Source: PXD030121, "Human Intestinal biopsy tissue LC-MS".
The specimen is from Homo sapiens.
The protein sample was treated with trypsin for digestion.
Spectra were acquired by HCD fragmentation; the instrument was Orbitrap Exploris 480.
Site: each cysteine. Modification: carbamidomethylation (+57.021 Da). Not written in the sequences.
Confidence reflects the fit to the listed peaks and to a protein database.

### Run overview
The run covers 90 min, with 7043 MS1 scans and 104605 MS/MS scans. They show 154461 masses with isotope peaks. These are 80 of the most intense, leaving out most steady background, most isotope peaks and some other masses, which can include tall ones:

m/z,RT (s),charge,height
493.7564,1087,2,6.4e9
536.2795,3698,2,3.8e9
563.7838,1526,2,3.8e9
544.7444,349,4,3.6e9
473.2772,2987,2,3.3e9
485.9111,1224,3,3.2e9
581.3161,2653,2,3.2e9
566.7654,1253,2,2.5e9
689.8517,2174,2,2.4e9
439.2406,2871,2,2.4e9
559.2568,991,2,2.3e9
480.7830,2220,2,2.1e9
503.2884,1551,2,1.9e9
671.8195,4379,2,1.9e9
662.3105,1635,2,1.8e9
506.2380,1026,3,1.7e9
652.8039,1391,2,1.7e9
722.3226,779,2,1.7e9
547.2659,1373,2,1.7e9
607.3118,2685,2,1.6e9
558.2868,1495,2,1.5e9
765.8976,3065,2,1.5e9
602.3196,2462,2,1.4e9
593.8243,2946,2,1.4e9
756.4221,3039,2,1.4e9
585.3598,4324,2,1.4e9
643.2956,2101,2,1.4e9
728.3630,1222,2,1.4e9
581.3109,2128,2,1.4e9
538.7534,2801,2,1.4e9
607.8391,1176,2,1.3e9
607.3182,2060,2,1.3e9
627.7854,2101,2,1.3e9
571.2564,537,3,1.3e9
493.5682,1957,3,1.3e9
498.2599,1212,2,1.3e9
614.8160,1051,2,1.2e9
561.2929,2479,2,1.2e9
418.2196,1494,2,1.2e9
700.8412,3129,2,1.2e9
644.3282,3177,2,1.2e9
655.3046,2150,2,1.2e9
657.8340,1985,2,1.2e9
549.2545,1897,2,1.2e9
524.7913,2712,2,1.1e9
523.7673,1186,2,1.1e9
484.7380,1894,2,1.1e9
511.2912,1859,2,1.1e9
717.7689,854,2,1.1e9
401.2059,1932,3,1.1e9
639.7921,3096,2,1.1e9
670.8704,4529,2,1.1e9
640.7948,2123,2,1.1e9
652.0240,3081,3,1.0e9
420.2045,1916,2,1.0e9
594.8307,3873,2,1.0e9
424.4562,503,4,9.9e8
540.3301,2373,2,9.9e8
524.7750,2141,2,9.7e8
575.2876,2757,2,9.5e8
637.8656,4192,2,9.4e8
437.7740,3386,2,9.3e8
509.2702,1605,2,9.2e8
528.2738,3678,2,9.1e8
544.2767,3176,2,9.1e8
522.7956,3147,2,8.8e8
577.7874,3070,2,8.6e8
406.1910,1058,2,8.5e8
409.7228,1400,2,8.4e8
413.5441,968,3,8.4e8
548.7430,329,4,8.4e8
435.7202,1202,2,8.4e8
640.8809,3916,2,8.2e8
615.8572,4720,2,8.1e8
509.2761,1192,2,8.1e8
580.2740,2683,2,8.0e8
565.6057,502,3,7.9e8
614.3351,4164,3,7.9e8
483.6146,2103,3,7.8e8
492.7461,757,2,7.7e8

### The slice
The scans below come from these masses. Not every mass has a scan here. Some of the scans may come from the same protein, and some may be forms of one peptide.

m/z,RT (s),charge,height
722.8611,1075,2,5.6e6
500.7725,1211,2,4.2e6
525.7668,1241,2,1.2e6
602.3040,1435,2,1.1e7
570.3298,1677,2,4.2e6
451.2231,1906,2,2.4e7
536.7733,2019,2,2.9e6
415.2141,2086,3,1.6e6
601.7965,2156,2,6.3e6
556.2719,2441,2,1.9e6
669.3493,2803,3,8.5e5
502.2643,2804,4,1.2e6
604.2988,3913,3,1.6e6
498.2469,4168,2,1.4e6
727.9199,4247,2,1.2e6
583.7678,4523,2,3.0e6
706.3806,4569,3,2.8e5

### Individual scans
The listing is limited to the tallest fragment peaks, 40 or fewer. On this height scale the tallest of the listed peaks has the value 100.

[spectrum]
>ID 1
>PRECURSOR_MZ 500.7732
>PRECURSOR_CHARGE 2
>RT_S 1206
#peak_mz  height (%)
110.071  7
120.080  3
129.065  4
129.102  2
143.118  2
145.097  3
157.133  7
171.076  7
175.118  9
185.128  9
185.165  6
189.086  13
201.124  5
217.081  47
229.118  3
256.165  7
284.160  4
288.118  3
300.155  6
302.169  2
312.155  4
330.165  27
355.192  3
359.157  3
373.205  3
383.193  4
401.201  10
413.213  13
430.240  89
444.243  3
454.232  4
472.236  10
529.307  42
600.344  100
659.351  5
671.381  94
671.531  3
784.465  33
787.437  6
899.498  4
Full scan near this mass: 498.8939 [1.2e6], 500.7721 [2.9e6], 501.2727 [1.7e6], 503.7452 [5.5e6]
Peak labels: 600.344: y(6); 671.381: y(7); 430.240: y(4); 217.081: b(2); 529.307: y(5); 784.465: y(8); 330.165: b(3); 413.213: y(4)-NH3; 189.086: a(2); 401.201: b(4); 472.236: b(5); 185.128: int LA; 175.118: y(1); 256.165: int LAA; 157.133: int LA-CO; 300.155: int DLA; 201.124: int DL-CO; 454.232: b(5)-H2O; 383.193: b(4)-H2O; 312.155: b(3)-H2O; 899.498: y(9); 444.243: a(5); 229.118: int DL; 373.205: a(4); 302.169: a(3)
Interpretation: TDLAAVPASR
Match probability: 99%

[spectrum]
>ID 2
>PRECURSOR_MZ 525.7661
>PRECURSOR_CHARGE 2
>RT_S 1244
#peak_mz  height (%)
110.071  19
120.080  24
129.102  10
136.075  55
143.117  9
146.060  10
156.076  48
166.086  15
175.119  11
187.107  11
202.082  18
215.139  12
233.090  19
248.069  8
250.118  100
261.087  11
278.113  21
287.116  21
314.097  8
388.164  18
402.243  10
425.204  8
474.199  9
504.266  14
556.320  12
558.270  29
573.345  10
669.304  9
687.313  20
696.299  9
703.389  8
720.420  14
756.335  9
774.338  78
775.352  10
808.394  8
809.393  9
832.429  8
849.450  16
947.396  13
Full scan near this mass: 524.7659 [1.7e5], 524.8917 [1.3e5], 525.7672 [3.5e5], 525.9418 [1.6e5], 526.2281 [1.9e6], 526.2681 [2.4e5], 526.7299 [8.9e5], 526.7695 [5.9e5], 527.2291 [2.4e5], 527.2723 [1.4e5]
Peak labels: 120.080: immonium F; 202.082: b(2); 849.450: y(6); 720.420: y(5); 556.320: y(4)-NH3; 175.119: y(1); 402.243: y(3); 573.345: y(4); 832.429: y(6)-NH3; 314.097: b(3)-NH3; 703.389: y(5)-NH3
Interpretation: SNEFK[Carbamyl]NLR
Match probability: 90%

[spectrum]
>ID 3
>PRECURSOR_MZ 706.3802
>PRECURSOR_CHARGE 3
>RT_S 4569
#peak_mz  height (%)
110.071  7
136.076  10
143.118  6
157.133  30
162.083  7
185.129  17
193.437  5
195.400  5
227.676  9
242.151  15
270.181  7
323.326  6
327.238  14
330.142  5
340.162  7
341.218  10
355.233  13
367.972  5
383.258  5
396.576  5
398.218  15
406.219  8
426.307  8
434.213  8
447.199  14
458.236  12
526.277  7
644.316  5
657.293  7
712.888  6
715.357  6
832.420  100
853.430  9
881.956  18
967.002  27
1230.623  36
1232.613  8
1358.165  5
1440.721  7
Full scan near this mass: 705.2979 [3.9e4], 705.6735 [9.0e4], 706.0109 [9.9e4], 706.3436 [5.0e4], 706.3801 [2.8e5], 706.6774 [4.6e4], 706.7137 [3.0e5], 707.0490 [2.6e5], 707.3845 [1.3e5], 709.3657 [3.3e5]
Peak labels: 832.420: y(15)++; 1230.623: y(11); 157.133: a(2); 967.002: y(18)++; 881.956: y(16)++; 185.129: b(2); 242.151: b(3); 327.238: a(4); 355.233: b(4); 458.236: y(4); 434.213: int PQAH; 110.071: immonium H; 270.181: int GLV; 715.357: y(6); 644.316: y(5)
Interpretation: ALGLVPQAHPGFLTAWPADR
Match probability: 90%

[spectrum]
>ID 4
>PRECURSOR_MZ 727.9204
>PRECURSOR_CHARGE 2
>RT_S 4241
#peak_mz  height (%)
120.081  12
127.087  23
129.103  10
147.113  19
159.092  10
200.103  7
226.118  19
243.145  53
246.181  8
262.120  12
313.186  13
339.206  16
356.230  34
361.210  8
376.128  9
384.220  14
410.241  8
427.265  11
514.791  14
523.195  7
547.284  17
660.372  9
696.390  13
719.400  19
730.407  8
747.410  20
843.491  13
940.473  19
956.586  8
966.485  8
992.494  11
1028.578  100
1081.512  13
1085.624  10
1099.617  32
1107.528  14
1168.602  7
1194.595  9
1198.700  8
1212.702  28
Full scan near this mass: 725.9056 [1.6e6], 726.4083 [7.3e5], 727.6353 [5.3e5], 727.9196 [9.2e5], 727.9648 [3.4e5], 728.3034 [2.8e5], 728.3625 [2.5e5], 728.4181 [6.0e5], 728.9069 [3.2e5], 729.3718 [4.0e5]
Peak labels: 1028.578: y(9); 243.145: b(2); 356.230: b(3); 1099.617: y(10); 1212.702: y(11); 226.118: b(2)-NH3; 147.113: y(1); 339.206: b(3)-NH3; 514.791: y(9)++; 427.265: b(4); 129.103: y(1)-H2O; 159.092: immonium W; 660.372: y(5); 410.241: b(4)-NH3
Interpretation: AK[Carbamyl]LAPGTIVEVWK
Match probability: 35%
Alternatives: anything else 65%

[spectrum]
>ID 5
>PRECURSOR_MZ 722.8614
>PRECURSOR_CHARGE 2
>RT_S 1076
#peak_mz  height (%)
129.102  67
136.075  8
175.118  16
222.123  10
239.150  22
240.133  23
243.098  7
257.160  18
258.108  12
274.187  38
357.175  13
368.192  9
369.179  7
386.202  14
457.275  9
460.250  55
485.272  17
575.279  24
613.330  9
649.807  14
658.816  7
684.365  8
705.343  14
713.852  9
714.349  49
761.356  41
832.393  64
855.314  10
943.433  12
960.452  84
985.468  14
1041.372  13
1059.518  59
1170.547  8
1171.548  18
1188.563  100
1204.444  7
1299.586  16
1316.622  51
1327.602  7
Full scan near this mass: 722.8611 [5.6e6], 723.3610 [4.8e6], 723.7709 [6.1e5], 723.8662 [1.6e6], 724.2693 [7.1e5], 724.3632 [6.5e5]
Peak labels: 1188.563: y(10); 960.452: y(8); 832.393: y(7); 1059.518: y(9); 460.250: y(4); 1316.622: y(11); 714.349: precursor-NH3++; 761.356: y(6); 274.187: y(2); 575.279: y(5); 240.133: b(2)-NH3; 239.150: b(2)-H2O; 257.160: b(2); 485.272: b(4); 1299.586: y(11)-NH3; 175.118: y(1); 386.202: b(3); 649.807: y(11)-H2O++; 985.468: b(8); 357.175: int QEV; 258.108: int QE; 943.433: y(8)-NH3; 713.852: precursor-H2O++; 613.330: b(5); 368.192: b(3)-H2O; 457.275: a(4); 684.365: b(6); 1170.547: y(10)-H2O; 369.179: b(3)-NH3; 658.816: y(11)++
Interpretation: KQEVQAWDGEVR
Match probability: 99%

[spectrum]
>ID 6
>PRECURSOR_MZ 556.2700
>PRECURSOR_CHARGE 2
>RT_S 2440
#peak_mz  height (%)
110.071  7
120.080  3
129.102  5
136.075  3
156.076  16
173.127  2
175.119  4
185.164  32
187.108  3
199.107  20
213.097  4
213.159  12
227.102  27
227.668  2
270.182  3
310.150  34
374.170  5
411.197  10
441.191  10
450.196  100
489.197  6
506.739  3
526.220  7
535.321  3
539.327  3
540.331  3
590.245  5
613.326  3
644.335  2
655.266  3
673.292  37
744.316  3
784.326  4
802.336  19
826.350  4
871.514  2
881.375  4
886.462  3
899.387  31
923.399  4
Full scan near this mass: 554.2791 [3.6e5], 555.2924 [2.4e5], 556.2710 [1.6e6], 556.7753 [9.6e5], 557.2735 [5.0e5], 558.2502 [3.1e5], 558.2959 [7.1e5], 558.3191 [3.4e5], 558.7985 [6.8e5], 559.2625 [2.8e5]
Peak labels: 450.196: y(8)++; 673.292: y(6); 310.150: y(3); 185.164: a(2); 899.387: y(8); 227.102: int PE; 199.107: int TP; 802.336: y(7); 156.076: y(1); 213.159: b(2); 441.191: y(8)-H2O++; 411.197: y(4); 526.220: y(5); 110.071: immonium H; 489.197: int PEFD; 590.245: int PEFDT; 374.170: int PEF; 213.097: y(2); 784.326: y(7)-H2O; 881.375: y(8)-H2O; 120.080: immonium F; 506.739: y(9)++
Interpretation: VLPEFDTPGH
Match probability: 99%

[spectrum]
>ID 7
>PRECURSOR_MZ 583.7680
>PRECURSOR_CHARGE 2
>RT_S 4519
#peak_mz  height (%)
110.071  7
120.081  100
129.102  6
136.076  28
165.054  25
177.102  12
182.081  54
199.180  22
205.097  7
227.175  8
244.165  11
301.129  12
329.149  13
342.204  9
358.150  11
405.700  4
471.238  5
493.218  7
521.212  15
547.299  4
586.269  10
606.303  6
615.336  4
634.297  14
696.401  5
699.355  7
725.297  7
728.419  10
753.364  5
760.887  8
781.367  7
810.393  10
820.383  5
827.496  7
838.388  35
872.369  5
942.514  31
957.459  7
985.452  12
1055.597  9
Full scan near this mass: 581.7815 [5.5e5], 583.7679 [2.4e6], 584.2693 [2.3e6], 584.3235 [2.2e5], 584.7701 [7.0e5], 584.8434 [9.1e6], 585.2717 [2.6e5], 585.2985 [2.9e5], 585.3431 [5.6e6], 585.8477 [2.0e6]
Peak labels: 120.081: immonium F; 182.081: y(1); 838.388: b(7); 136.076: immonium Y; 521.212: b(4); 634.297: b(5); 329.149: y(2); 985.452: b(8); 177.102: int FG-CO; 301.129: b(2); 358.150: b(3); 810.393: a(7); 957.459: a(8); 781.367: b(6); 205.097: int FG; 110.071: immonium H; 493.218: a(4); 606.303: a(5); 820.383: b(7)-H2O
Interpretation: YHGYIFGFY
Match probability: 99%

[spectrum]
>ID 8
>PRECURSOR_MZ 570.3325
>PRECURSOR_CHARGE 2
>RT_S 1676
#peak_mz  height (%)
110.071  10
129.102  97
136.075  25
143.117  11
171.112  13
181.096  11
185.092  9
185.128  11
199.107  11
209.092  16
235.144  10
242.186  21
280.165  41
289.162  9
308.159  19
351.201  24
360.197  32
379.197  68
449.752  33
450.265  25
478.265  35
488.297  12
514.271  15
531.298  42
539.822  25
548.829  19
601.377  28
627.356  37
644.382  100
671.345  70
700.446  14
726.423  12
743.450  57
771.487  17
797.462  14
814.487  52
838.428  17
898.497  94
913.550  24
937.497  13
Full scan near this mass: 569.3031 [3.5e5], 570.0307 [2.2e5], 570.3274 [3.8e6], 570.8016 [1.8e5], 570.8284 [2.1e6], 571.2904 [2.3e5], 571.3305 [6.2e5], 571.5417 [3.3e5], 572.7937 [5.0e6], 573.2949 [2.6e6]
Peak labels: 644.382: y(5); 379.197: b(4)-H2O; 743.450: y(6); 814.487: y(7); 531.298: y(4); 627.356: y(5)-NH3; 478.265: b(5)-H2O; 360.197: y(3); 913.550: y(8); 308.159: b(3)-H2O; 209.092: b(2)-H2O; 514.271: y(4)-NH3; 797.462: y(7)-NH3; 171.112: int VA; 726.423: y(6)-NH3; 143.117: int VA-CO; 199.107: a(2); 289.162: y(2)
Interpretation: EPVAVLK[Carbamyl]ANR
Match probability: 90%

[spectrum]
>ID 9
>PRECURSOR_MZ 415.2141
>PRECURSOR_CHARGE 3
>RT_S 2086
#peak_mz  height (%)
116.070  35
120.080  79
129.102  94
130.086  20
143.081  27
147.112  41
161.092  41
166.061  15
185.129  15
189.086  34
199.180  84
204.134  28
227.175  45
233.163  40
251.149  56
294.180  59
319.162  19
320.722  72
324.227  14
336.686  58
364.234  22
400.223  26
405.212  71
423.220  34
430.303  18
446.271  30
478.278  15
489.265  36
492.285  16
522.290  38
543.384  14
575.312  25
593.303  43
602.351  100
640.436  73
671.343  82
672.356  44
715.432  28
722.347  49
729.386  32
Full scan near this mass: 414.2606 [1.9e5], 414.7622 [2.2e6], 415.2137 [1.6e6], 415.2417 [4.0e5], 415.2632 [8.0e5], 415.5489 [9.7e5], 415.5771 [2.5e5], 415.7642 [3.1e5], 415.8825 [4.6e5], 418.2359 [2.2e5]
Peak labels: 129.102: y(1)-H2O; 120.080: immonium F; 405.212: y(3)-H2O; 294.180: y(2); 251.149: b(2); 722.347: b(7); 593.303: b(6); 147.112: y(1); 522.290: y(4); 423.220: y(3); 364.234: b(3); 130.086: y(1)-NH3; 478.278: b(5)
Interpretation: IHLGGDEVEFK
Match probability: 99%

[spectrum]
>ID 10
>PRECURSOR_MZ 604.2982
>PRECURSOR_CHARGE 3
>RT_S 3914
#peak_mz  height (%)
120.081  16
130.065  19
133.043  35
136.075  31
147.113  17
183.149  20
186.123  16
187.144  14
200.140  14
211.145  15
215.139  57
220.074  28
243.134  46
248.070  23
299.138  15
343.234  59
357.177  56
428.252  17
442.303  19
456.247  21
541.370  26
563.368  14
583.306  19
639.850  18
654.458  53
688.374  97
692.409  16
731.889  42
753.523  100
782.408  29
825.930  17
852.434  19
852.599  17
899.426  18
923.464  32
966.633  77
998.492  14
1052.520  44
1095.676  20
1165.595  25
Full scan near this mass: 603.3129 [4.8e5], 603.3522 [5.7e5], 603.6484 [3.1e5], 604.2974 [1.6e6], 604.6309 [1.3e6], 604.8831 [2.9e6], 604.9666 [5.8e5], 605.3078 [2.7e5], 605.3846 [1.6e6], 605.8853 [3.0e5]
Peak labels: 688.374: y(11)++; 1052.520: y(8); 731.889: y(12)++; 133.043: a(1); 782.408: y(13)++; 220.074: a(2); 1165.595: y(9); 248.070: b(2); 183.149: int PL-CO; 852.434: y(6); 583.306: y(9)++; 639.850: y(10)++; 825.930: y(14)++; 147.113: y(1); 120.081: immonium F; 692.409: y(5); 211.145: int PL; 563.368: y(4); 200.140: y(3)-NH3++
Interpretation: CSTSPLLEACEFLRK
Match probability: 99%
Apparently also in the isolation window: IENVVLVVPVK (2+, m/z 604.88): 243.134: b(2); 343.234: y(3); 357.177: b(3); 442.303: y(4); 456.247: b(4); 541.370: y(5); 654.458: y(6); 753.523: y(7); 966.633: y(9); 1095.676: y(10)

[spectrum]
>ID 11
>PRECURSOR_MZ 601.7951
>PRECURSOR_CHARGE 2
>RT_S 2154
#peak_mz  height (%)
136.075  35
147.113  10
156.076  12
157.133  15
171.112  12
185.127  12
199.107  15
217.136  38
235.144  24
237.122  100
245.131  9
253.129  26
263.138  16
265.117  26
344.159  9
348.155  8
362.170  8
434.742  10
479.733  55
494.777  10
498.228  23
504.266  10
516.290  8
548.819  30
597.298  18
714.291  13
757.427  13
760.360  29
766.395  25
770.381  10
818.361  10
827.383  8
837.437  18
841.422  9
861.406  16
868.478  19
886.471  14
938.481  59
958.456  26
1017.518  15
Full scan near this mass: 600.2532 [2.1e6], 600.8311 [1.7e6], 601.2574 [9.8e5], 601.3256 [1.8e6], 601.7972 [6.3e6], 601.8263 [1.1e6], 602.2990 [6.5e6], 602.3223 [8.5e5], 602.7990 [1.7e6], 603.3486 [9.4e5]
Peak labels: 237.122: a(2); 938.481: y(8); 136.075: immonium Y; 265.117: b(2); 766.395: y(6); 837.437: y(7); 147.113: y(1); 504.266: y(4); 348.155: b(3)-H2O
Interpretation: TYTAYVDLEK
Match probability: 90%

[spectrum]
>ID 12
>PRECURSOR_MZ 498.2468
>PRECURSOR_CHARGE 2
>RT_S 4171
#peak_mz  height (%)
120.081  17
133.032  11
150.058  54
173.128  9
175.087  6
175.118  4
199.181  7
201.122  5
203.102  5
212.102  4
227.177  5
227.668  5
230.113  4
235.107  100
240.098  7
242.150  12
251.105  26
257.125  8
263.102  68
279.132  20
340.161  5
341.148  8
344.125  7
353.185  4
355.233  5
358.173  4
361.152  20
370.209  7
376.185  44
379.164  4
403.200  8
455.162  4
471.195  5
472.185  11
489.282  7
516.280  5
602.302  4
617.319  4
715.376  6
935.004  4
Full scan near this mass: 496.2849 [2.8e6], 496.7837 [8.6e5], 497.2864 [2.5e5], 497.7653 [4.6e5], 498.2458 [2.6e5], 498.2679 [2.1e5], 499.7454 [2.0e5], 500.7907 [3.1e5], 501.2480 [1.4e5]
Peak labels: 235.107: a(2); 263.102: b(2); 150.058: y(1); 376.185: b(3); 251.105: y(2); 361.152: y(3)-H2O; 120.081: immonium F; 242.150: int LQ; 257.125: int QQ; 370.209: int LQQ; 199.181: int LL-CO; 715.376: y(6)-H2O; 227.177: int LL; 355.233: int LLQ; 379.164: y(3); 602.302: y(5)-H2O; 212.102: int QT-H2O; 230.113: int QT; 358.173: b(3)-H2O
Interpretation: DFLLQQTM
Match probability: 98%

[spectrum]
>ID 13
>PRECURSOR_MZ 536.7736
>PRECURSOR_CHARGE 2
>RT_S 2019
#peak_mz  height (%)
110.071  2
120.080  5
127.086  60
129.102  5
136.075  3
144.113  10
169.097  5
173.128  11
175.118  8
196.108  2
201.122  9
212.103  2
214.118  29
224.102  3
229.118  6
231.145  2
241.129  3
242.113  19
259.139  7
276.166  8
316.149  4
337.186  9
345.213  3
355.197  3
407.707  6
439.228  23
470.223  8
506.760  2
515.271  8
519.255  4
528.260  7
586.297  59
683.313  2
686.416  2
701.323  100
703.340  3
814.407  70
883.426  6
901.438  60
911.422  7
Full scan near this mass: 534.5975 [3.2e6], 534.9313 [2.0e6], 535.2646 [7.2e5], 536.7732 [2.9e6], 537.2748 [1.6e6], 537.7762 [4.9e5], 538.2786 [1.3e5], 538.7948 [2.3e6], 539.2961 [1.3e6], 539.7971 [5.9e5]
Peak labels: 701.323: y(5); 814.407: y(6); 901.438: y(7); 586.297: y(4); 439.228: y(3); 242.113: b(2)-NH3; 173.128: int SL-CO; 144.113: a(1); 201.122: int SL; 175.118: y(1); 276.166: y(2); 470.223: b(4)-NH3; 528.260: precursor-NH3++; 259.139: b(2); 229.118: int LD; 883.426: y(7)-H2O; 407.707: y(6)++; 120.080: immonium F; 316.149: int SLD; 355.197: b(3)-NH3; 136.075: immonium Y; 241.129: b(2)-H2O; 231.145: a(2); 683.313: y(5)-H2O
Interpretation: K[Carbamyl]SLDFYTR
Match probability: 80%
Alternatives: [Carbamyl]-KSLDFYTR 10%

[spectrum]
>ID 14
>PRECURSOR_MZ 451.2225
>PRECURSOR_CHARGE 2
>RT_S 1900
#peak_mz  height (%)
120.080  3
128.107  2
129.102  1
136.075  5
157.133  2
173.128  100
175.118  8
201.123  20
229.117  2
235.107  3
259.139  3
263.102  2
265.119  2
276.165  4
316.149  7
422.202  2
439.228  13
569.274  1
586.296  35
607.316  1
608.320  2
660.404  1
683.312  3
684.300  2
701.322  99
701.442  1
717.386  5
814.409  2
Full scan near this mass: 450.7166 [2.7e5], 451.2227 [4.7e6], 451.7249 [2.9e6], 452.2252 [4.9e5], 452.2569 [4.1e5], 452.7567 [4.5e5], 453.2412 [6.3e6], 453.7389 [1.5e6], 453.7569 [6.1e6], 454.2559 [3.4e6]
Peak labels: 173.128: a(2); 701.322: y(5); 586.296: y(4); 201.123: b(2); 439.228: y(3); 175.118: y(1); 316.149: b(3); 136.075: immonium Y; 276.165: y(2); 683.312: y(5)-H2O; 259.139: y(2)-NH3; 120.080: immonium F; 235.107: int DF-CO; 684.300: y(5)-NH3; 229.117: int LD; 814.409: y(6); 265.119: int YT; 263.102: int DF; 422.202: y(3)-NH3; 569.274: y(4)-NH3
Interpretation: SLDFYTR
Match probability: 99%

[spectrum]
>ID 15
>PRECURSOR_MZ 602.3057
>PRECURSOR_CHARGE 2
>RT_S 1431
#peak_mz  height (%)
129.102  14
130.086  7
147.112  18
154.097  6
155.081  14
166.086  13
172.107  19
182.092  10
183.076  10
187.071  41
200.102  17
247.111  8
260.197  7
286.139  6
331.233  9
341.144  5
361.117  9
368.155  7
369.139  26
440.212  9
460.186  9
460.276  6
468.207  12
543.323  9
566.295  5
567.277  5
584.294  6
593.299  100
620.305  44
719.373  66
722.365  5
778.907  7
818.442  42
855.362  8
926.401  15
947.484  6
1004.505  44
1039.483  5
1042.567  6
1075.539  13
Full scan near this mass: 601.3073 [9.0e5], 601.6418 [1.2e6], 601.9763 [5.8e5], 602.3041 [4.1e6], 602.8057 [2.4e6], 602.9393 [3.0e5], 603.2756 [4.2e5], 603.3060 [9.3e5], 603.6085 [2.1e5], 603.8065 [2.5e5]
Peak labels: 593.299: precursor-H2O++; 719.373: y(6); 1004.505: y(9); 620.305: y(5); 818.442: y(7); 187.071: int GE; 369.139: b(4)-NH3; 172.107: a(2); 147.112: y(1); 200.102: b(2); 926.401: b(9)-H2O; 129.102: y(1)-H2O; 1075.539: y(10); 468.207: b(5)-NH3; 182.092: b(2)-H2O; 183.076: b(2)-NH3; 361.117: int CEA; 460.186: int VCEA; 331.233: y(3); 855.362: b(8)-H2O; 260.197: y(2); 130.086: y(1)-NH3; 368.155: b(4)-H2O; 947.484: y(8); 286.139: int GEV; 460.276: y(4); 567.277: b(6)-NH3; 1039.483: b(10)-H2O; 566.295: b(6)-H2O
Interpretation: QAGEVVCEAIK
Match probability: 99%

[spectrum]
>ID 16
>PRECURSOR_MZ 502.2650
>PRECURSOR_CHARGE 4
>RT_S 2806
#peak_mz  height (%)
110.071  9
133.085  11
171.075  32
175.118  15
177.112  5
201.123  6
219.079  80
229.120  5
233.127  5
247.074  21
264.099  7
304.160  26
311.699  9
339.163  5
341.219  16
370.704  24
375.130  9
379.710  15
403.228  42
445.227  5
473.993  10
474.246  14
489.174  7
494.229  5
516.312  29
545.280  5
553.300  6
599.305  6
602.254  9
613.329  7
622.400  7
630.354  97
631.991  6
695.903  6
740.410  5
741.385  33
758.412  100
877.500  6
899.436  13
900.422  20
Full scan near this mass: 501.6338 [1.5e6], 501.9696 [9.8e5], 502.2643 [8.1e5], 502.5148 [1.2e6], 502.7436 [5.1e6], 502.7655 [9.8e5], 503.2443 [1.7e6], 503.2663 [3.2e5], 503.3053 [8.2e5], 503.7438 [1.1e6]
Peak labels: 175.118: y(1); 474.246: y(15)++++ 13C; 473.993: y(15)++++; 110.071: immonium H; 613.329: y(10)-NH3++; 877.500: y(7); 599.305: y(14)+++; 553.300: y(9)++
Interpretation: IPYYNIHPMPVHLQQR
Match probability: 90%

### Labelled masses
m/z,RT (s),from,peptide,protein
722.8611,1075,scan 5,KQEVQAWDGEVR,USP5
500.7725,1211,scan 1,TDLAAVPASR,IVD
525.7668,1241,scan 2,SNEFK[Carbamyl]NLR,IVD
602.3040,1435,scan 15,QAGEVVCEAIK,IMPA1
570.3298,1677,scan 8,EPVAVLK[Carbamyl]ANR,HEXB
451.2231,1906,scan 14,SLDFYTR,GLO1
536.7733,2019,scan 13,K[Carbamyl]SLDFYTR (site uncertain),GLO1
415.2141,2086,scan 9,IHLGGDEVEFK,HEXB
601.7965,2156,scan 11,TYTAYVDLEK,YARS1
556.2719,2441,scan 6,VLPEFDTPGH,HEXB
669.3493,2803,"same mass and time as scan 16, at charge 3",IPYYNIHPMPVHLQQR,H6PD
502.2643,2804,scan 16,IPYYNIHPMPVHLQQR,H6PD
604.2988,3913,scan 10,CSTSPLLEACEFLRK,LTF
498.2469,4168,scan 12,DFLLQQTM,GLO1
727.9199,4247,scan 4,AK[Carbamyl]LAPGTIVEVWK (only a guess),"HEXB, if the peptide is right"
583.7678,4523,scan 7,YHGYIFGFY,HEXB
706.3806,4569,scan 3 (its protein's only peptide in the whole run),ALGLVPQAHPGFLTAWPADR,B3GNT8 (rests on one peptide)

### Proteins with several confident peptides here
- Scans 1 and 2: 2 peptides of Isovaleryl-CoA dehydrogenase, mitochondrial (IVD, P26440). These scans cover residues 74-81 and 214-223 of its 426 residues.
- Scans 6, 7, 8 and 9: 4 peptides of Beta-hexosaminidase subunit beta (HEXB, P07686). These scans cover residues 101-109, 155-164, 285-294 and 349-359 of its 556 residues. Scan 4 may belong here too.
- Scans 12, 13 and 14: 3 peptides of Lactoylglutathione lyase (GLO1, Q04760). These scans cover residues 29-36 and 44-51 of its 184 residues.